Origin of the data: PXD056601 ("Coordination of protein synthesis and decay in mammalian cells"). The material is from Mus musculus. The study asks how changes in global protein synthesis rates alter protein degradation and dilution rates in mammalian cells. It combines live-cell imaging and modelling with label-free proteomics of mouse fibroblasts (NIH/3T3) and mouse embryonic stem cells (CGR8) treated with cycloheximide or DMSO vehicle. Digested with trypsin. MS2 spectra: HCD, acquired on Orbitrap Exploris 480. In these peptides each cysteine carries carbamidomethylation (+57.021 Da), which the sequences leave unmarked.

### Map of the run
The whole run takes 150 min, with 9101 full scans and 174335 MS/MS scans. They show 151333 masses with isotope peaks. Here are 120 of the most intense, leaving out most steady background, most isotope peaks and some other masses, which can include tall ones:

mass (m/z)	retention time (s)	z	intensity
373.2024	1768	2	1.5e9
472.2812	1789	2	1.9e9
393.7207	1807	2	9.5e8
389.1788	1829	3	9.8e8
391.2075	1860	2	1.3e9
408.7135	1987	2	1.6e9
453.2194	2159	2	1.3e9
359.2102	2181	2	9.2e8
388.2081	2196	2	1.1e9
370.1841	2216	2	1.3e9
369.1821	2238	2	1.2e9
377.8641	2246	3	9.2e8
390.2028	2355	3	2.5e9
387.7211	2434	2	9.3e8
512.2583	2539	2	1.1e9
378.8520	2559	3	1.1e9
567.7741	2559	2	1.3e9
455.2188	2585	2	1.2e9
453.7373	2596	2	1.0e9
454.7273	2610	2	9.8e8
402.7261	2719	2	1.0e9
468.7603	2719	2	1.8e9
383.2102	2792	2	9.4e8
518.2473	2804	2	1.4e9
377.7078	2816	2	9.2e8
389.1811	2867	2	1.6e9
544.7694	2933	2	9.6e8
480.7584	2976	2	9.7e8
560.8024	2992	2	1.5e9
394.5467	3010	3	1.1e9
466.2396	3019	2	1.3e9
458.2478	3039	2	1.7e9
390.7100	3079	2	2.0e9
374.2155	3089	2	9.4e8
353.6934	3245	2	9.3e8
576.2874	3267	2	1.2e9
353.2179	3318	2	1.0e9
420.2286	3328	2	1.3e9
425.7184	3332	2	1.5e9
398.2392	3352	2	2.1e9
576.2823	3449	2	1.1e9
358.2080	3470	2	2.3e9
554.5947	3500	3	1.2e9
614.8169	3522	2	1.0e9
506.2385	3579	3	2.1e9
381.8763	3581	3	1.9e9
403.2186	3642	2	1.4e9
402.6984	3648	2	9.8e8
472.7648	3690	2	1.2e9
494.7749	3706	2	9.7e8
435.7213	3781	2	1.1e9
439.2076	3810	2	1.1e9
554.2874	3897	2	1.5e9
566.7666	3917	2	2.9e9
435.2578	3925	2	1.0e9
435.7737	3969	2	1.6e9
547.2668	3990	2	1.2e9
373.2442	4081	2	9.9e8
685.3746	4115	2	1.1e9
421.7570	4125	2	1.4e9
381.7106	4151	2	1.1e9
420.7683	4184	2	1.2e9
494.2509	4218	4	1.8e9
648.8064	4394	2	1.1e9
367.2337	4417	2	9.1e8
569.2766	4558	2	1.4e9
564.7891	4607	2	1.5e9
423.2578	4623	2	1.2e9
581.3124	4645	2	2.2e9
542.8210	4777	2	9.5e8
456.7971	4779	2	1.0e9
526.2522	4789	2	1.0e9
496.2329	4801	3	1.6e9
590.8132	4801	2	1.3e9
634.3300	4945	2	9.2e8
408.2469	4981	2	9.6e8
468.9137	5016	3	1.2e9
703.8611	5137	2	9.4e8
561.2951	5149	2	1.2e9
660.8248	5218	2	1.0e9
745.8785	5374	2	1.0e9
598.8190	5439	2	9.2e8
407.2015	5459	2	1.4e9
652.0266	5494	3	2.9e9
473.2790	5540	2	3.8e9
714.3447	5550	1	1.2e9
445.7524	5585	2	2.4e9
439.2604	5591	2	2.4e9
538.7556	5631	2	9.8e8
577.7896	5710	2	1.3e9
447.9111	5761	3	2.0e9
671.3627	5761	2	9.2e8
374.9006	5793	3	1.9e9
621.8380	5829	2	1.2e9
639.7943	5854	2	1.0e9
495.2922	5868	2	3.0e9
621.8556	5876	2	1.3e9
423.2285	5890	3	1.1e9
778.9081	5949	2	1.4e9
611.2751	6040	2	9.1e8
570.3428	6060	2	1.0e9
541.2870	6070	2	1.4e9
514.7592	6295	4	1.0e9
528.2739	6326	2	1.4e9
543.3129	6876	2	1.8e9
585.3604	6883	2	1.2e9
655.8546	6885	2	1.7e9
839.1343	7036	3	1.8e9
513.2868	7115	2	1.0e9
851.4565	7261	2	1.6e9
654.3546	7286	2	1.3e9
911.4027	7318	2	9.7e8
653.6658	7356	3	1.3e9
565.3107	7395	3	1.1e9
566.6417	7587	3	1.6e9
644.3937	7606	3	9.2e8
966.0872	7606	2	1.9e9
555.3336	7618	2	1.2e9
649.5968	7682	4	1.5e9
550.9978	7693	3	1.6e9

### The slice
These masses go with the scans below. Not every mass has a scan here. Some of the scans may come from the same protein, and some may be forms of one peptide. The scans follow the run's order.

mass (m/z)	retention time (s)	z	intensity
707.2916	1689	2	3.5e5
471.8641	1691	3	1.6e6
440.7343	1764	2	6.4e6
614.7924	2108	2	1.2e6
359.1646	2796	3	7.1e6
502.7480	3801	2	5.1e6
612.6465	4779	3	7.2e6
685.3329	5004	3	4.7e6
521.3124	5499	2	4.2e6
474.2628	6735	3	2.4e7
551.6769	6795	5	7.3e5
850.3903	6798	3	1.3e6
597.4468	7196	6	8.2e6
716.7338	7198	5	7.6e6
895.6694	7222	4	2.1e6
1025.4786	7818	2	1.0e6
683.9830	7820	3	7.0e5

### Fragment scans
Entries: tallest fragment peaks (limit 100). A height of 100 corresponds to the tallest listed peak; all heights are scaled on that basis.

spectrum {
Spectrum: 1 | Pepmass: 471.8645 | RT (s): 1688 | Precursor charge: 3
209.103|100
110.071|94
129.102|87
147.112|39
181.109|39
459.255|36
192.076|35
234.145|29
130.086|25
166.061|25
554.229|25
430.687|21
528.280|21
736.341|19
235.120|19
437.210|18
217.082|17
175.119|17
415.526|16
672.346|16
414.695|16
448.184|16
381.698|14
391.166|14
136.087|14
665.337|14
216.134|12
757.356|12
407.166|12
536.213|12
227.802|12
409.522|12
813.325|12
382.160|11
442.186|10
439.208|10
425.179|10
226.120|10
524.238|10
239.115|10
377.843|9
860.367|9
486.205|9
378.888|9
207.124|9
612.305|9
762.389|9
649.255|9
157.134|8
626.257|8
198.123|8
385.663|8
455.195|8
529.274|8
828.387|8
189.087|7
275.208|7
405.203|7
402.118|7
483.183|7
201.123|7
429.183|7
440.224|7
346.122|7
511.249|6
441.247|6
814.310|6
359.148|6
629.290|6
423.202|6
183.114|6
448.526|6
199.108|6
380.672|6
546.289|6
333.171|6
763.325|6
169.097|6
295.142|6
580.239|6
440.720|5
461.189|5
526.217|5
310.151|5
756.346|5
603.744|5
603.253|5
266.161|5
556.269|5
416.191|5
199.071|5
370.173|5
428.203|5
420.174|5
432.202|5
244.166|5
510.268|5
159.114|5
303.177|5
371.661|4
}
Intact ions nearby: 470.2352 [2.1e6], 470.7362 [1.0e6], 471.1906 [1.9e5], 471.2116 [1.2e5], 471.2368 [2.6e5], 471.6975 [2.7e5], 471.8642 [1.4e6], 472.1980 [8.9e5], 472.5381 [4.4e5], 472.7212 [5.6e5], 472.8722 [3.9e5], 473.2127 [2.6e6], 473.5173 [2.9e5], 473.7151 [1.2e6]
Best hit: AHTDEPHS[+79.9663]PQSK (0.98)
Protein: Zinc phosphodiesterase ELAC protein 2 (Elac2, Q80Y81)
Assigned peaks: b2 at 209.103 | immonium H at 110.071 | y1-18 at 129.102 | y1 at 147.112 | a2 at 181.109 | y4 at 459.255 | y2 at 234.145 | y1-17 at 130.086 | b5 at 554.229 | y7(2+) at 430.687 | y5-98 at 528.280 | internal PH at 235.120 | internal TD at 217.082 | y11(3+) at 448.184 | y7-98(2+) at 381.698 | y6-98 at 665.337 | y2-18 at 216.134 | b4-18 at 407.166 | b5-18 at 536.213 | y6(2+) at 382.160 | p-98(3+) at 439.208 | b4 at 425.179 | internal PQ at 226.120 | internal HT at 239.115 | y7 at 860.367 | y8-18(2+) at 486.205 | internal PH-28 at 207.124 | y7-98 at 762.389 | y5 at 626.257 | internal PQ-28 at 198.123 | b7-18(2+) at 385.663 | internal TD-28 at 189.087 | internal PHS[+79.9663] at 402.118 | internal HTDE at 483.183 | b8-98(2+) at 429.183 | internal TDE at 346.122 | y4-18 at 441.247 | y6-98(2+) at 333.171 | y6 at 763.325 | b3 at 310.151 | y10(2+) at 603.253 | internal TD-18 at 199.071

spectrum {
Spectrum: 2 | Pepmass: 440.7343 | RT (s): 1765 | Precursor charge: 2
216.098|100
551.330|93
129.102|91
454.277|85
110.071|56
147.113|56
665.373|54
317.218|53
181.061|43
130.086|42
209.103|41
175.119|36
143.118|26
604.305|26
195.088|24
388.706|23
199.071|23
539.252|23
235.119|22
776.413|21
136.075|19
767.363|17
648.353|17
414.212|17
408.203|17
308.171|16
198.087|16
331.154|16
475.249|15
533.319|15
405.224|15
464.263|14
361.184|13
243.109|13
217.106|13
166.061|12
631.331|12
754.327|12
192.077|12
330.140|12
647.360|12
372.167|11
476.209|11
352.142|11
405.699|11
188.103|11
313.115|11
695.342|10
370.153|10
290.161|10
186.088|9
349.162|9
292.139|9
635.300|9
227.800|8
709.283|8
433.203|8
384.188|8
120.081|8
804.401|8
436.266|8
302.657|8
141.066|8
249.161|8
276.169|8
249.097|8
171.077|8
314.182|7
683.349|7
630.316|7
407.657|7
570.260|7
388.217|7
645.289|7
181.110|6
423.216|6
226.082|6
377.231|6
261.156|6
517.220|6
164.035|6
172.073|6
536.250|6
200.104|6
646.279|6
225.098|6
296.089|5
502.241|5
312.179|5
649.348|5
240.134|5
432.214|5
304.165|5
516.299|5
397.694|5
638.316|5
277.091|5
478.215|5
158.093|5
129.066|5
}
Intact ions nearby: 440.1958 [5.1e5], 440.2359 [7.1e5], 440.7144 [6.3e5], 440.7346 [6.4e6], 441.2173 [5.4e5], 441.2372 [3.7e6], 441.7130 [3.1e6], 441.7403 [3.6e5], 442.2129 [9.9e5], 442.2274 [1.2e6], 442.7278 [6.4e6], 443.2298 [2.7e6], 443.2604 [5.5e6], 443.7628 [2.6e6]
Best hit: SQNPHGLK (0.99)
Protein: Cullin-1 (Cul1, Q9WTX6)
Assigned peaks: b2 at 216.098 | y5 at 551.330 | y1-18 at 129.102 | y4 at 454.277 | immonium H at 110.071 | y1 at 147.113 | y6 at 665.373 | y3 at 317.218 | y1-17 at 130.086 | internal HG at 195.088 | y7-17(2+) at 388.706 | b2-17 at 199.071 | internal PH at 235.119 | internal HGL at 308.171 | b2-18 at 198.087 | internal PHGL at 405.224 | b3 at 330.140 | a2 at 188.103 | b3-17 at 313.115 | internal NPH at 349.162 | internal PHG at 292.139 | y4-18 at 436.266 | y5(2+) at 276.169
Apparently also in the isolation window: GGAGVGSM[+15.9949]TK/2 at m/z 440.72, with b3 at 186.088 | b4 at 243.109 | y5 at 539.252 | y6 at 638.316 | y7 at 695.342

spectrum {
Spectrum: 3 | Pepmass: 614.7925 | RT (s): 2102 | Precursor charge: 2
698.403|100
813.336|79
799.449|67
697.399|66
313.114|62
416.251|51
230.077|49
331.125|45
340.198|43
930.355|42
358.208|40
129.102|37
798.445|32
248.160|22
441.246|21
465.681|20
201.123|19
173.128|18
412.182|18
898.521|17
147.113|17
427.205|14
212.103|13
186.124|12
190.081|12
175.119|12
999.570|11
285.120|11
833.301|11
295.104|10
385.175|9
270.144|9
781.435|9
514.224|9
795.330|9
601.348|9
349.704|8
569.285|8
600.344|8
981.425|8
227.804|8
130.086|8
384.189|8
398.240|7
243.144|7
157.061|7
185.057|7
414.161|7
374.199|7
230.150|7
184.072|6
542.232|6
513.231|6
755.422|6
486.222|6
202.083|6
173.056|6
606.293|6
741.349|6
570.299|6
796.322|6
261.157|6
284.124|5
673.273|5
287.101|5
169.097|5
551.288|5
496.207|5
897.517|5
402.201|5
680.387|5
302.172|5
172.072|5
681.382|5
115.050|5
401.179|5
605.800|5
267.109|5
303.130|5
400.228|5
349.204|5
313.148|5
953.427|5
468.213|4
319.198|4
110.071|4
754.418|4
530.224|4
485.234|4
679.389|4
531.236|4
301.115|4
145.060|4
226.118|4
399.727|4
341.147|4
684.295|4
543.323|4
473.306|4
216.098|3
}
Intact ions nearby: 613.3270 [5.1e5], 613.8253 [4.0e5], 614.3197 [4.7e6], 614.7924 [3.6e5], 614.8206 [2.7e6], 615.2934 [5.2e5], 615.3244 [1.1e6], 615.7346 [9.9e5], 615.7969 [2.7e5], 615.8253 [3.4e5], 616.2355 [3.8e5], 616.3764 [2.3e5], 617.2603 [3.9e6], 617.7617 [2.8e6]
Best hit: EDREPADPATK (0.99)
Protein: Inositol 1,4,5-trisphosphate-gated calcium channel ITPR3 (Itpr3, P70227)
Assigned peaks: b7 at 813.336 | y4 at 416.251 | y1-18 at 129.102 | y2 at 248.160 | y1 at 147.113 | b7-18 at 795.330 | b9 at 981.425 | y1-17 at 130.086 | y4-18 at 398.240 | y2-18 at 230.150 | b7-17 at 796.322 | y3-17 at 302.172 | b3 at 401.179 | a9 at 953.427 | y3 at 319.198 | b4 at 530.224 | b6-17(2+) at 341.147
Apparently also in the isolation window: DGQPCMDHDR/2 at m/z 615.73, with b2 at 173.056 | y1 at 175.119 | b3 at 301.115 | y3 at 427.205 | y4 at 542.232 | y5 at 673.273 | y6 at 833.301 | y7 at 930.355

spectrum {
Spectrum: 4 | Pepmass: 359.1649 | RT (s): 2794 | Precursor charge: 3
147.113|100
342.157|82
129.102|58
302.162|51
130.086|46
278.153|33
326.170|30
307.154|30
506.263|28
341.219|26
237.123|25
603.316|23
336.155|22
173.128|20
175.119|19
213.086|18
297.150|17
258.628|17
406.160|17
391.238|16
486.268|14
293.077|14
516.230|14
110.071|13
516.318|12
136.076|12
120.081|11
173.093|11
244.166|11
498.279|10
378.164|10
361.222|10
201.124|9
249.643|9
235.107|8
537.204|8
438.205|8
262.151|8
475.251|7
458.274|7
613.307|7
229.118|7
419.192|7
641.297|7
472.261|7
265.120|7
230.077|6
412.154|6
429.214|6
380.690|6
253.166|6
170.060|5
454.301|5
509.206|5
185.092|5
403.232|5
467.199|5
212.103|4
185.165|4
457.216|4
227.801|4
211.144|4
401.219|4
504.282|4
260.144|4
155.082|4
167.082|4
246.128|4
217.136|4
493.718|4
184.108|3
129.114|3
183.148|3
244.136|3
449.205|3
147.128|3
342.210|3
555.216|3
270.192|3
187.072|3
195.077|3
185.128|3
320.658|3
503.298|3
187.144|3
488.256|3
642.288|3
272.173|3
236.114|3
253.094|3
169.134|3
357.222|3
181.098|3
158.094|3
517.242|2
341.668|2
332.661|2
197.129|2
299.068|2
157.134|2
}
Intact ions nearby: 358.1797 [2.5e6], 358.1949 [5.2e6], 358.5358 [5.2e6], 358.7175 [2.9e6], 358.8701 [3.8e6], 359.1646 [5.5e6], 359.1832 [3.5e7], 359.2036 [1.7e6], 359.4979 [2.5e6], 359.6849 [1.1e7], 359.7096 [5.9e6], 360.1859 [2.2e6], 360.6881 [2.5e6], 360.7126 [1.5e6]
Best hit: AEDFDHVSR (0.90)
Protein: OTU domain-containing protein 4 (Otud4, B2RRE7)
Assigned peaks: y5(2+) at 307.154 | y1 at 175.119 | immonium H at 110.071 | immonium F at 120.081 | a2 at 173.093 | y4 at 498.279 | y3 at 361.222 | y4(2+) at 249.643 | y7(2+) at 438.205 | y2 at 262.151 | y5 at 613.307 | y6(2+) at 380.690 | y8-18(2+) at 493.718 | immonium R at 129.114 | y1-17 at 158.094

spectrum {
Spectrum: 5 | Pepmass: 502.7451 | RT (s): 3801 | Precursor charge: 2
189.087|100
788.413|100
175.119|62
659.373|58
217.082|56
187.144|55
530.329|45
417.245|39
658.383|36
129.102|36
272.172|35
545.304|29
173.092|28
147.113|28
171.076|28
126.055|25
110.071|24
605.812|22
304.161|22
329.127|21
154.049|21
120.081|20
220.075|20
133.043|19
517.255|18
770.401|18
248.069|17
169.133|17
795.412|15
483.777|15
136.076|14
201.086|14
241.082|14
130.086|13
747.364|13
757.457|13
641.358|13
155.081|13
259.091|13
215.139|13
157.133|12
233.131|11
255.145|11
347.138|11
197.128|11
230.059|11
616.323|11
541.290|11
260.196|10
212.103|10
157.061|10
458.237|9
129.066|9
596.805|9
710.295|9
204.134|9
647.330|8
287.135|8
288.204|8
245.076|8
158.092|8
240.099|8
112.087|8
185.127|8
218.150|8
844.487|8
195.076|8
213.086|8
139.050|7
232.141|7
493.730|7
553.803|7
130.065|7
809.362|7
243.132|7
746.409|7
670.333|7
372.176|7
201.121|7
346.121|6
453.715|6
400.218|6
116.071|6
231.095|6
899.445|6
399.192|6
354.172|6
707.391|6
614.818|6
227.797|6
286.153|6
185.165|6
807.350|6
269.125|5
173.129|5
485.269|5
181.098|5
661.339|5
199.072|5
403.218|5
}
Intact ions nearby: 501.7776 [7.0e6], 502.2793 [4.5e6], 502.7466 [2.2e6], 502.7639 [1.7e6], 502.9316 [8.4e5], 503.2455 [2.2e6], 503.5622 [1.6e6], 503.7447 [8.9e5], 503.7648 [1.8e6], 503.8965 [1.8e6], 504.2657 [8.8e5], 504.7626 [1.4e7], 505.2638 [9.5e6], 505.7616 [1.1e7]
Best hit: SEEELLER (0.90)
Protein: SH3 and PX domain-containing protein 2B (Sh3pxd2b, A2AAY5)
Assigned peaks: a2 at 189.087 | y6 at 788.413 | y1 at 175.119 | y5 at 659.373 | b2 at 217.082 | y4 at 530.329 | y3 at 417.245 | y2 at 304.161 | y6-18 at 770.401 | y5-18 at 641.358 | y2-17 at 287.135 | y1-17 at 158.092 | immonium R-17 at 112.087 | internal EEL at 372.176 | b3 at 346.121 | y3-17 at 400.218 | y7-18 at 899.445 | y2-18 at 286.153 | b2-18 at 199.072

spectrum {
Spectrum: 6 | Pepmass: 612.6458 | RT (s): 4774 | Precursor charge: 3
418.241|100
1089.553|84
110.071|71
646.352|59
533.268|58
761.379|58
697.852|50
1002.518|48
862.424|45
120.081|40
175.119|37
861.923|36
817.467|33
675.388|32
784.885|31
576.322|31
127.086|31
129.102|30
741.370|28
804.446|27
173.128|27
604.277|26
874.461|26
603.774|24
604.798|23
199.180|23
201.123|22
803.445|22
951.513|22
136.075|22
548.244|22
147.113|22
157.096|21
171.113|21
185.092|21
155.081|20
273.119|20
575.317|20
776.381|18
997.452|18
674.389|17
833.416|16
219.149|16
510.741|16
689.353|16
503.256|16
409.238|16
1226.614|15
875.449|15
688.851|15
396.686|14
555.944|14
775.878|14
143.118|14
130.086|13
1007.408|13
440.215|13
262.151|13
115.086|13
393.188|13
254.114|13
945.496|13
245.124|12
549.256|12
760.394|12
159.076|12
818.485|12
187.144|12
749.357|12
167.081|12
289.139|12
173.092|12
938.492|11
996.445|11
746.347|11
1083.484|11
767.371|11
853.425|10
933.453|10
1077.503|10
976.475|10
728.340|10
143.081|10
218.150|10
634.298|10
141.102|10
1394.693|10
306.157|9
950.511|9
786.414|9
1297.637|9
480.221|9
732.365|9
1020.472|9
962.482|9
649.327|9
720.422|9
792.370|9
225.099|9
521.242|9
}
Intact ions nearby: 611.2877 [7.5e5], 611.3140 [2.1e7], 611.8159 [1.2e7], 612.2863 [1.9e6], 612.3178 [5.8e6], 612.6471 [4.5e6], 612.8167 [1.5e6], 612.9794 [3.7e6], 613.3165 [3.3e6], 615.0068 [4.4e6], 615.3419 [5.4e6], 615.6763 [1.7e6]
Best hit: LGPSSPAHSGALDLDGVSR (0.99)
Protein: SH3 and PX domain-containing protein 2B (Sh3pxd2b, A2AAY5)
Assigned peaks: y4 at 418.241 | y11 at 1089.553 | immonium H at 110.071 | y6 at 646.352 | y5 at 533.268 | y7 at 761.379 | y14(2+) at 697.852 | y10 at 1002.518 | y18(2+)+i at 862.424 | y1 at 175.119 | y18(2+) at 861.923 | y16(2+) at 784.885 | internal GP-28 at 127.086 | internal GV-28 at 129.102 | y15(2+) at 741.370 | y8 at 874.461 | y12-18(2+) at 604.798 | internal GV at 157.096 | b2 at 171.113 | internal PS at 185.092 | internal GP at 155.081 | y16-17(2+) at 776.381 | y17(2+) at 833.416 | y14-18(2+)+i at 689.353 | y12 at 1226.614 | y14-18(2+) at 688.851 | y17(3+) at 555.944 | y16-18(2+) at 775.878 | a2 at 143.118 | internal PSSPA at 440.215 | y2 at 262.151 | internal SPAH at 393.188 | y9 at 945.496 | y2-17 at 245.124 | internal PS-18 at 167.081 | y14 at 1394.693 | internal PAH at 306.157 | y13 at 1297.637 | y15-18(2+) at 732.365 | y13(2+) at 649.327 | internal HS at 225.099 | internal PAHSGA at 521.242

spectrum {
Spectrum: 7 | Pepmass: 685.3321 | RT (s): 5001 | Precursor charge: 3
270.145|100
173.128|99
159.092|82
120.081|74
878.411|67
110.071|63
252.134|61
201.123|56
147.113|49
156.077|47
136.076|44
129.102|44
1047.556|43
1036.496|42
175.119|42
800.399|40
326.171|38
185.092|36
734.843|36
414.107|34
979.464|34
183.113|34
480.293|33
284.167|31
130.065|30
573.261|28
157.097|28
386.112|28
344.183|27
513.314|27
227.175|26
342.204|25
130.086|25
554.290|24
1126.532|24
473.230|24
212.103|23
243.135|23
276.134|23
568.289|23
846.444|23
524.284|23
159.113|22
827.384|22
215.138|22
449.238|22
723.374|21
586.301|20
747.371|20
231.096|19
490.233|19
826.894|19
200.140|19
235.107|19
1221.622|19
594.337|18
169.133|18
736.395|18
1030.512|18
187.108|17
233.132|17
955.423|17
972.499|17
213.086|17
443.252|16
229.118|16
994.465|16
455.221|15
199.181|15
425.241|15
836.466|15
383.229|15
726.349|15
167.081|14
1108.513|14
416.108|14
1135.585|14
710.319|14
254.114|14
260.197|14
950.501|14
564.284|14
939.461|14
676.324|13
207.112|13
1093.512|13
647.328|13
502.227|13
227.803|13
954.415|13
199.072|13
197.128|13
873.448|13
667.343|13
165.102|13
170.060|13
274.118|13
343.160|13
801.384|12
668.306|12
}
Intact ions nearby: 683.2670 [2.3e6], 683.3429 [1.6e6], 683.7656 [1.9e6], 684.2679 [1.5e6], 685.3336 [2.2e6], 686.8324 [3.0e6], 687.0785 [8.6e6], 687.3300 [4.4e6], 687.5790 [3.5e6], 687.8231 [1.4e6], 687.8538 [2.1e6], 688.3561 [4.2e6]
Best hit: WSESITESSPNLENPVHK (0.99)
Protein: Versican core protein (Vcan, Q62059)
Assigned peaks: immonium W at 159.092 | immonium H at 110.071 | y1 at 147.113 | y1-18 at 129.102 | y9 at 1047.556 | y4 at 480.293 | y2 at 284.167 | y1-17 at 130.086 | y9(2+) at 524.284 | y6 at 723.374 | y11 at 1221.622 | y5 at 594.337 | y9-17 at 1030.512 | y7 at 836.466 | y13(2+) at 726.349 | y8 at 950.501 | b2 at 274.118

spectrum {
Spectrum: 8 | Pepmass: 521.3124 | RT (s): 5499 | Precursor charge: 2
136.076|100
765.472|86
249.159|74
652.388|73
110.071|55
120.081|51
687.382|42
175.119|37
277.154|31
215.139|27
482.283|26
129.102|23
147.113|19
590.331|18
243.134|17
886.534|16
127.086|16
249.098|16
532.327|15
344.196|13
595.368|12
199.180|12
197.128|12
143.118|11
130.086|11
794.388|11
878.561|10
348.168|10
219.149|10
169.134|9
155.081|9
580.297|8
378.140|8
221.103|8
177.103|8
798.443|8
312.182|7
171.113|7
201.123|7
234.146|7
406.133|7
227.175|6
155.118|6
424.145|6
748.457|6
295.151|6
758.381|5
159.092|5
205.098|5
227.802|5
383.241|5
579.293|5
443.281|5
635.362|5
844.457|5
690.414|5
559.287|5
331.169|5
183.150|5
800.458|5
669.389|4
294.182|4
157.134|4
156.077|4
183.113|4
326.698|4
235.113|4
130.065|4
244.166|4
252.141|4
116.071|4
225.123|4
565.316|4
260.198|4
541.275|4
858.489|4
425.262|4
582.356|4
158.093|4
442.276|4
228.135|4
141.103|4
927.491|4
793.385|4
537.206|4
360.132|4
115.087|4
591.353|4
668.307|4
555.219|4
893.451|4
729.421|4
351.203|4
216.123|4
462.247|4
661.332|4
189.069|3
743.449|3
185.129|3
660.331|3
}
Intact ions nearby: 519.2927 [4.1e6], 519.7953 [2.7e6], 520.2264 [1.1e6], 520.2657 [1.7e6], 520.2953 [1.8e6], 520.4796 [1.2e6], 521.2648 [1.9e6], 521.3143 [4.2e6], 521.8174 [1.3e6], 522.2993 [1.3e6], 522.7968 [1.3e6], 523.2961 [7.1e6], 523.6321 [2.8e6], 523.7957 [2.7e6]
Best hit: YLLGLGLHR (0.99)
Protein: Inositol 1,4,5-trisphosphate-gated calcium channel ITPR3 (Itpr3, P70227)
Assigned peaks: immonium Y at 136.076 | y7 at 765.472 | a2 at 249.159 | y6 at 652.388 | immonium H at 110.071 | y1 at 175.119 | b2 at 277.154 | y4 at 482.283 | y5 at 595.368 | internal LL-28 at 199.180 | internal LG-28 at 143.118 | y8 at 878.561 | internal LG at 171.113 | internal LL at 227.175 | y2-17 at 295.151 | y7(2+) at 383.241 | y6-17 at 635.362 | y6(2+) at 326.698 | y3 at 425.262 | y1-17 at 158.093 | internal GLG at 228.135

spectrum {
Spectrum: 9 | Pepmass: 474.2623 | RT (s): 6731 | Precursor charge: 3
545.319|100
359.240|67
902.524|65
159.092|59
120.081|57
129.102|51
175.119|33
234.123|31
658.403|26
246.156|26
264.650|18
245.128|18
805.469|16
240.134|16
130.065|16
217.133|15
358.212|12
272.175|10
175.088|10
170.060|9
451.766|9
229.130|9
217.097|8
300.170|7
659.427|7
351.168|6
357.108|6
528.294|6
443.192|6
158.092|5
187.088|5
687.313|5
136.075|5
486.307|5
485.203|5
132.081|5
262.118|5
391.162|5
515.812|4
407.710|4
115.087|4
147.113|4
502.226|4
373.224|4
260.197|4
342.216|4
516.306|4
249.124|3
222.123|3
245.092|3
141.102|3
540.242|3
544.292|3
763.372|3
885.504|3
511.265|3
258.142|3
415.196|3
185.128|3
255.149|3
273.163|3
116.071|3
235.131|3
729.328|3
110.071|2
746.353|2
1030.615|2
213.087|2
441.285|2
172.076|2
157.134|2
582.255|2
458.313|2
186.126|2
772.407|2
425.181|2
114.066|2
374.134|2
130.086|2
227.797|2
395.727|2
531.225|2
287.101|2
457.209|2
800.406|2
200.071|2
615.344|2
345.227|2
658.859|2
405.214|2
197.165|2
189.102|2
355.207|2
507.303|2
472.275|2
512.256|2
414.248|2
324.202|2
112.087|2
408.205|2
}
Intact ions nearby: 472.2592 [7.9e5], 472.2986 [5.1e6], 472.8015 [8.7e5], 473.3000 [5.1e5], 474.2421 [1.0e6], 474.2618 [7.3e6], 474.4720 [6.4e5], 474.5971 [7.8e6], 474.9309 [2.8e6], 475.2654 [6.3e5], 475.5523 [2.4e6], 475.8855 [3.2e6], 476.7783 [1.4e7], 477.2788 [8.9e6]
Best hit: MLLQNYLQNRK (0.85) or another sequence or form (0.15)
Protein: Inositol 1,4,5-trisphosphate-gated calcium channel ITPR3 (Itpr3, P70227)
Assigned peaks: y4 at 545.319 | y1-18 at 129.102 | y5 at 658.403 | y4-17(2+) at 264.650 | b2 at 245.128 | a2 at 217.133 | b3 at 358.212 | y4-17 at 528.294 | immonium Y at 136.075 | y1 at 147.113 | b6 at 763.372 | y4(2+) at 273.163 | b6-17 at 746.353 | y1-17 at 130.086 | internal YLQ at 405.214 | immonium R-17 at 112.087

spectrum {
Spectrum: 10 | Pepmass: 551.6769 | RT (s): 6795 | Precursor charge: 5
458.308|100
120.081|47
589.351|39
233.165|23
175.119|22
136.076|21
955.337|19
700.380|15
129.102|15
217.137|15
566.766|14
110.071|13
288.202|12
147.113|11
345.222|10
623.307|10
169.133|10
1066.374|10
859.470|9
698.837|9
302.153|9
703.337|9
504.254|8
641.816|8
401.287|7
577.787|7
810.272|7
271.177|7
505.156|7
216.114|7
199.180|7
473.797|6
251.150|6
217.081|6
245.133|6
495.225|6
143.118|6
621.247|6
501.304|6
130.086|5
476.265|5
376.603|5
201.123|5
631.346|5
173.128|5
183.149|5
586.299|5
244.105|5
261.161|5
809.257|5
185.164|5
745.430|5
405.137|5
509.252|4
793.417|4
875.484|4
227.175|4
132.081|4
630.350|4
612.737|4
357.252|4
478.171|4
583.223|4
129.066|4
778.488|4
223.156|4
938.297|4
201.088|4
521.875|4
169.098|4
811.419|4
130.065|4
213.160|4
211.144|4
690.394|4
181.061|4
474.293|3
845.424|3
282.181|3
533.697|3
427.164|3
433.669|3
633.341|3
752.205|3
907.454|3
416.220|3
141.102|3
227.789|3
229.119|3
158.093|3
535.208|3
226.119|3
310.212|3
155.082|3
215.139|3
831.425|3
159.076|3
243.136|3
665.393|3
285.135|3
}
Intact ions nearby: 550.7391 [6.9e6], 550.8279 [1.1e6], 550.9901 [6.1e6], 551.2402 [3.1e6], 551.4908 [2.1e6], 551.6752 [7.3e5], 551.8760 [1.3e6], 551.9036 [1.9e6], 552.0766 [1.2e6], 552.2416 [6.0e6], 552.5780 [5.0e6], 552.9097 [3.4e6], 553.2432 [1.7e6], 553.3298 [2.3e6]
Best hit: HLEIFHTEFQNLLDADKNEDLGR (0.99)
Protein: Cullin-1 (Cul1, Q9WTX6)
Assigned peaks: immonium F at 120.081 | y1 at 175.119 | y10(2+) at 566.766 | immonium H at 110.071 | y3 at 345.222 | y11(2+) at 623.307 | b11(2+) at 698.837 | y6 at 703.337 | b8(2+) at 504.254 | b10(2+) at 641.816 | b9(2+) at 577.787 | b2 at 251.150 | y9(2+) at 509.252 | a2 at 223.156 | y7(2+) at 416.220 | y1-17 at 158.093 | y7 at 831.425

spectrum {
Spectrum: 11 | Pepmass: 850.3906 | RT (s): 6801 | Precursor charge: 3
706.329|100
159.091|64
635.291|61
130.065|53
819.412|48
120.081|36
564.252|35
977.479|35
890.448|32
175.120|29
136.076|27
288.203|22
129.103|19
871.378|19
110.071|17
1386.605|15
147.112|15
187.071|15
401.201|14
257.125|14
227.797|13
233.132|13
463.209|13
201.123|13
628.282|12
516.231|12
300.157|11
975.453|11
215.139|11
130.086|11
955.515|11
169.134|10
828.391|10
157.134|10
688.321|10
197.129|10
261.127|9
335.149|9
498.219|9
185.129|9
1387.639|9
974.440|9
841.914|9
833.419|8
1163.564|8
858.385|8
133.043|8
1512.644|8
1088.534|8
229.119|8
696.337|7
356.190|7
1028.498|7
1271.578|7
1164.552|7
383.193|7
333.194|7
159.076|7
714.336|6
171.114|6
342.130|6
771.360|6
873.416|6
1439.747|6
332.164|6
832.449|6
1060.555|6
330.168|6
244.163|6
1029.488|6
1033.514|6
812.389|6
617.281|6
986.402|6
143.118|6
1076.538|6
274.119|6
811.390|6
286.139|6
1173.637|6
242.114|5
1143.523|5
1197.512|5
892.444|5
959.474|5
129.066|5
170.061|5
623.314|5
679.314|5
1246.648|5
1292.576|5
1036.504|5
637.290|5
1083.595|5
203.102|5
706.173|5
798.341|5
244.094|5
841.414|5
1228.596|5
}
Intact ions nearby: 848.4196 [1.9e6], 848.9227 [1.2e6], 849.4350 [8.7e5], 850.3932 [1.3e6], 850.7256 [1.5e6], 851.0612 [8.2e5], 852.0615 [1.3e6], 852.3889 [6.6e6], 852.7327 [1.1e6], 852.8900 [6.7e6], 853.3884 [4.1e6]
Best hit: GELTDPTGSGLDQDWSAIAATQCR (0.99)
Protein: Inositol 1,4,5-trisphosphate-gated calcium channel ITPR3 (Itpr3, P70227)
Assigned peaks: y6 at 706.329 | immonium W at 159.091 | y5 at 635.291 | y7 at 819.412 | y4 at 564.252 | y9 at 977.479 | y8 at 890.448 | y1 at 175.120 | b14 at 1386.605 | b2 at 187.071 | b4 at 401.201 | y3 at 463.209 | internal LD-28 at 201.123 | b5 at 516.231 | b3 at 300.157 | internal LT at 215.139 | internal AI-28 at 157.134 | y6-18 at 688.321 | internal LT-18 at 197.129 | y2 at 335.149 | b5-18 at 498.219 | internal AI at 185.129 | y10 at 1163.564 | b9 at 858.385 | immonium C(cam) at 133.043 | internal LD at 229.119 | b11 at 1028.498 | b13 at 1271.578 | b4-18 at 383.193 | a2 at 159.076 | b7 at 714.336 | internal GL at 171.114 | b8 at 771.360 | y8-17 at 873.416 | internal LTD at 330.168 | y5-18 at 617.281 | internal GL-28 at 143.118 | y4-17(2+) at 274.119 | internal GLD at 286.139 | b12 at 1143.523 | y9-18 at 959.474 | internal DQ at 244.094

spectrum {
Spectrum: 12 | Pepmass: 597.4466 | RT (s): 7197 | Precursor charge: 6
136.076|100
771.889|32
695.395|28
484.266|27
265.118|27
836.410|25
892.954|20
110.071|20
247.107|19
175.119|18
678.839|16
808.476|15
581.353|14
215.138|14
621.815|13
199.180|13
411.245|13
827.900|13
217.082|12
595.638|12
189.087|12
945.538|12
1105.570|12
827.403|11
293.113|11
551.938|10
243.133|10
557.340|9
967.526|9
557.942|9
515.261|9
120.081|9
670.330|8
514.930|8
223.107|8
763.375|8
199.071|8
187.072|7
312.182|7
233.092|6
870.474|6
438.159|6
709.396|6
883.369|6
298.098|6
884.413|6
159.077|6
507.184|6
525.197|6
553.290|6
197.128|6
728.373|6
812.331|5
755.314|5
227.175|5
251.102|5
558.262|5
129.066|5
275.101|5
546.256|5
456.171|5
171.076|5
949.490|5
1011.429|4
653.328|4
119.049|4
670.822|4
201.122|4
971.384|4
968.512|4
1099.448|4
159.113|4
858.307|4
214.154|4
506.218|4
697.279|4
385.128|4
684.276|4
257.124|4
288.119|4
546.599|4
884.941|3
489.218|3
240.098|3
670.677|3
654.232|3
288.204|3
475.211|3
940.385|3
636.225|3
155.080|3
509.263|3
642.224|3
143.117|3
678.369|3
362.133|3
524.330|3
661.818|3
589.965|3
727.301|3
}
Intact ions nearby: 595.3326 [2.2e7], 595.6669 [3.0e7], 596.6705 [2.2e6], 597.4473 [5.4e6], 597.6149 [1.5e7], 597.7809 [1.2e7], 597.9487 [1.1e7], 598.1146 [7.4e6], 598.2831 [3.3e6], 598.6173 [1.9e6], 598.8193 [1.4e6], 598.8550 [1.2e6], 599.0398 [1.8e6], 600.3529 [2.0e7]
Best hit: EYYSEADASHCIQQILESVNHCHLNGIVHR (0.99)
Protein: Calcium/calmodulin-dependent protein kinase type II subunit delta (Camk2d, Q6PHZ2)
Assigned peaks: immonium Y at 136.076 | y13(2+) at 771.889 | y6 at 695.395 | a2 at 265.118 | y14(2+) at 836.410 | y15(2+) at 892.954 | immonium H at 110.071 | y1 at 175.119 | y11(2+) at 678.839 | y7 at 808.476 | y5 at 581.353 | internal LE-28 at 215.138 | y10(2+) at 621.815 | internal IL-28 at 199.180 | y3 at 411.245 | y14-17(2+) at 827.900 | internal SE at 217.082 | y15(3+) at 595.638 | internal SE-28 at 189.087 | y8 at 945.538 | y9 at 1105.570 | y14-18(2+) at 827.403 | b2 at 293.113 | internal LE at 243.133 | y14(3+) at 557.942 | y13(3+)+i at 515.261 | y11-17(2+) at 670.330 | y13(3+) at 514.930 | internal YS-28 at 223.107 | y13-17(2+) at 763.375 | internal SE-18 at 199.071 | internal AD at 187.072 | y2 at 312.182 | internal YS-18 at 233.092 | internal HC at 298.098 | internal AS at 159.077 | b4-18 at 525.197 | y9(2+) at 553.290 | y12(2+) at 728.373 | internal IL at 227.175 | internal YS at 251.102 | b2-18 at 275.101 | b3 at 456.171 | y16(2+) at 949.490 | b7 at 858.307 | internal SHC at 385.128 | internal QQ at 257.124 | internal SEA at 288.119 | y6-17 at 678.369 | y4 at 524.330

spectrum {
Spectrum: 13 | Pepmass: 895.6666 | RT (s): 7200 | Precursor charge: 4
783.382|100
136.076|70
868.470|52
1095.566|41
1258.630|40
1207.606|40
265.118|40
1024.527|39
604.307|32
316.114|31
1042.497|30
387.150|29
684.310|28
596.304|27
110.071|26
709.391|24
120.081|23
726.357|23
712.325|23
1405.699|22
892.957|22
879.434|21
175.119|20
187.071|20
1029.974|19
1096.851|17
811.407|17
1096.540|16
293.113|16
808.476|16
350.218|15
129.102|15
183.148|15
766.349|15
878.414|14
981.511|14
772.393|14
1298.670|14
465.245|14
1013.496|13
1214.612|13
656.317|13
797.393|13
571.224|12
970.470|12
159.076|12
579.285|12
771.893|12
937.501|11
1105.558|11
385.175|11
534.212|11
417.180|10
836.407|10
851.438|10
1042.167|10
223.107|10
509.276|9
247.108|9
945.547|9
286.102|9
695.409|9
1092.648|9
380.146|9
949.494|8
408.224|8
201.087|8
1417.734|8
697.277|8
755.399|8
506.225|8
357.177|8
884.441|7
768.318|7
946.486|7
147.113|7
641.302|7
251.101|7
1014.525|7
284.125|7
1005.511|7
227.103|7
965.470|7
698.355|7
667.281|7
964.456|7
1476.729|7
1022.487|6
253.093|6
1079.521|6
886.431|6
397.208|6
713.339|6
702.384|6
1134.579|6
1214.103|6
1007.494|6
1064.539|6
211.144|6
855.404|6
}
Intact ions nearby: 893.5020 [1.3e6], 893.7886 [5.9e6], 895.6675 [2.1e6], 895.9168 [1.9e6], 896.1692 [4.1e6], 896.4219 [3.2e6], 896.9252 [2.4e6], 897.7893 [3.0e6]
The same neutral mass as scan 12, at another charge and at about the same time. Shared peaks include that scan's y6, y7, y8, y9, y13(2+), y14(2+), y15(2+) and y16(2+).
Best hit: EYYSEADASHCIQQILESVNHCHLNGIVHR (0.90)
Protein: Calcium/calmodulin-dependent protein kinase type II subunit delta (Camk2d, Q6PHZ2)
Assigned peaks: immonium Y at 136.076 | a2 at 265.118 | y27(3+)+i at 1042.497 | immonium H at 110.071 | y15(2+) at 892.957 | y1 at 175.119 | y28(3+) at 1096.540 | b2 at 293.113 | y7 at 808.476 | y13(2+)+i at 772.393 | y20(2+)+i at 1214.612 | y13(2+) at 771.893 | y9 at 1105.558 | y14(2+) at 836.407 | y27(3+) at 1042.167 | y8 at 945.547 | y6 at 695.409 | y16(2+) at 949.494 | y22(3+) at 884.441 | y20(2+) at 1214.103

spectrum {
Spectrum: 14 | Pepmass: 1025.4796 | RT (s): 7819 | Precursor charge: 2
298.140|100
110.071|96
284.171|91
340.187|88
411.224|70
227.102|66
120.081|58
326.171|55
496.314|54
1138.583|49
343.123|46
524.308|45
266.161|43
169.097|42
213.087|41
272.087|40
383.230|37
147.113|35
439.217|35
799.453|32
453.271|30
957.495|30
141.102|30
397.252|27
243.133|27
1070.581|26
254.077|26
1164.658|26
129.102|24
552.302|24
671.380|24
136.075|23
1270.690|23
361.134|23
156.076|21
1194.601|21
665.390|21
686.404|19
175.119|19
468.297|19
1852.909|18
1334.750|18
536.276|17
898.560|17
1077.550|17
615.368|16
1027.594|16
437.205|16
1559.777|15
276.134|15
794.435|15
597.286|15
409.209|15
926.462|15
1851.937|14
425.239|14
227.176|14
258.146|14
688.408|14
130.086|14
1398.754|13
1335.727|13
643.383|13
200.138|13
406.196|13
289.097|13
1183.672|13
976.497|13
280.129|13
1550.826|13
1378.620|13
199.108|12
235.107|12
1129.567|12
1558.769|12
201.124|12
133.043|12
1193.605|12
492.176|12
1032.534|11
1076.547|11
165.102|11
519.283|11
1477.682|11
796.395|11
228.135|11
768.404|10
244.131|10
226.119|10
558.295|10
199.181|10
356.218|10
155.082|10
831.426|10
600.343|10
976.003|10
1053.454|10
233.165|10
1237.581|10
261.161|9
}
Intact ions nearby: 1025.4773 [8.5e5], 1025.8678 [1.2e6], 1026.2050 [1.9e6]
Best hit: DSSAMCQSLLYELLYEK (0.99)
Protein: OTU domain-containing protein 4 (Otud4, B2RRE7)
Assigned peaks: b4-18 at 343.123 | b3-18 at 272.087 | y1 at 147.113 | y3 at 439.217 | y7 at 957.495 | y8 at 1070.581 | y1-18 at 129.102 | y4 at 552.302 | immonium Y at 136.075 | y10 at 1270.690 | b4 at 361.134 | y5 at 665.390 | y12+i at 1559.777 | y6 at 794.435 | y2-18 at 258.146 | y1-17 at 130.086 | y11 at 1398.754 | y9 at 1183.672 | y12 at 1558.769 | immonium C(cam) at 133.043 | b5 at 492.176

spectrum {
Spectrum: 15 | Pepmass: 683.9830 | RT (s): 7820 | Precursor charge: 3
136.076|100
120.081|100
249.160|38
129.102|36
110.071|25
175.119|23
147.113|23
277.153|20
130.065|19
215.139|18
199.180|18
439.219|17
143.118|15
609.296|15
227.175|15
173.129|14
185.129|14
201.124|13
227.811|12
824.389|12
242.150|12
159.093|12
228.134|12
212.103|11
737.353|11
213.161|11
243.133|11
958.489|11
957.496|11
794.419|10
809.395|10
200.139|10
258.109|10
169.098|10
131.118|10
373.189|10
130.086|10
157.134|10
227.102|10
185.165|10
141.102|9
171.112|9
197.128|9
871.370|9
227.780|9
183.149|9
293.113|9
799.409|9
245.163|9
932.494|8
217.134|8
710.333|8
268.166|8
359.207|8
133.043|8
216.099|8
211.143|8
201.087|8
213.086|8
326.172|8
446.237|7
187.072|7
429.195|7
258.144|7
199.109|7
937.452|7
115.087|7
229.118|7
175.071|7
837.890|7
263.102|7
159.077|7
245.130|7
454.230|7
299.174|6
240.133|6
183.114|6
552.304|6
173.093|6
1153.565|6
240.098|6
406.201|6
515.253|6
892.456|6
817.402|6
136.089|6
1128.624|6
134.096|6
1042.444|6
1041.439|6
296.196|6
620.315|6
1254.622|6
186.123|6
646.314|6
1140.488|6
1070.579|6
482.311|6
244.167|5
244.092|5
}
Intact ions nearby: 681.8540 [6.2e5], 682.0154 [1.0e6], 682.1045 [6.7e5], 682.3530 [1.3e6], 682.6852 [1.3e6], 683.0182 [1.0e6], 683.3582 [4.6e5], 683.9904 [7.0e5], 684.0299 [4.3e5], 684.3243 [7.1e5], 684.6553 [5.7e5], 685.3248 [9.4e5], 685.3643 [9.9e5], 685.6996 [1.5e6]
Same neutral mass as scan 14, at another charge and at about the same time. Recurring here: that scan's y1, y3, y4, y7 and y8.
Best hit: DSSAMCQSLLYELLYEK (0.90)
Protein: OTU domain-containing protein 4 (Otud4, B2RRE7)
Assigned peaks: immonium Y at 136.076 | y1-18 at 129.102 | y1 at 147.113 | y3 at 439.219 | y7 at 957.496 | y1-17 at 130.086 | immonium C(cam) at 133.043 | y2-18 at 258.144 | a2 at 175.071 | y4 at 552.304 | y8 at 1070.579

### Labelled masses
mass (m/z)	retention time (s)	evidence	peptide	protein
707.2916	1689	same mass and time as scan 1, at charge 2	AHTDEPHS[+79.9663]PQSK	Elac2
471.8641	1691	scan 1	AHTDEPHS[+79.9663]PQSK	Elac2
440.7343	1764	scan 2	SQNPHGLK	Cul1
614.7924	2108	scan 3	EDREPADPATK	Itpr3
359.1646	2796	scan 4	AEDFDHVSR	Otud4
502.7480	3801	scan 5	SEEELLER	Sh3pxd2b
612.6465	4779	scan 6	LGPSSPAHSGALDLDGVSR	Sh3pxd2b
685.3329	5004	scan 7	WSESITESSPNLENPVHK	Vcan
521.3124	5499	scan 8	YLLGLGLHR	Itpr3
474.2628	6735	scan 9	MLLQNYLQNRK	Itpr3
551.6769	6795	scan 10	HLEIFHTEFQNLLDADKNEDLGR	Cul1
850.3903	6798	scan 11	GELTDPTGSGLDQDWSAIAATQCR	Itpr3
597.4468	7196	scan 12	EYYSEADASHCIQQILESVNHCHLNGIVHR	Camk2d
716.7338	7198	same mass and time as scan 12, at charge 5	EYYSEADASHCIQQILESVNHCHLNGIVHR	Camk2d
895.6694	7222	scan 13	EYYSEADASHCIQQILESVNHCHLNGIVHR	Camk2d
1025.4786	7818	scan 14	DSSAMCQSLLYELLYEK	Otud4
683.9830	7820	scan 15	DSSAMCQSLLYELLYEK	Otud4

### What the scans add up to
- Scans 2 and 10: 2 peptides of Cullin-1 (Cul1, Q9WTX6). These scans cover residues 6-13 and 299-321 of its 776 residues.
- Scans 3, 8, 9 and 11: 4 peptides of Inositol 1,4,5-trisphosphate-gated calcium channel ITPR3 (Itpr3, P70227). These scans cover residues 1689-1699, 1704-1727, 1817-1827 and 1841-1849 of its 2670 residues.
- Scans 4, 14 and 15: 2 peptides of OTU domain-containing protein 4 (Otud4, B2RRE7). These scans cover residues 159-175 and 426-434 of its 1107 residues.
- Scans 5 and 6: 2 peptides of SH3 and PX domain-containing protein 2B (Sh3pxd2b, A2AAY5). These scans cover residues 287-305 and 532-539 of its 908 residues.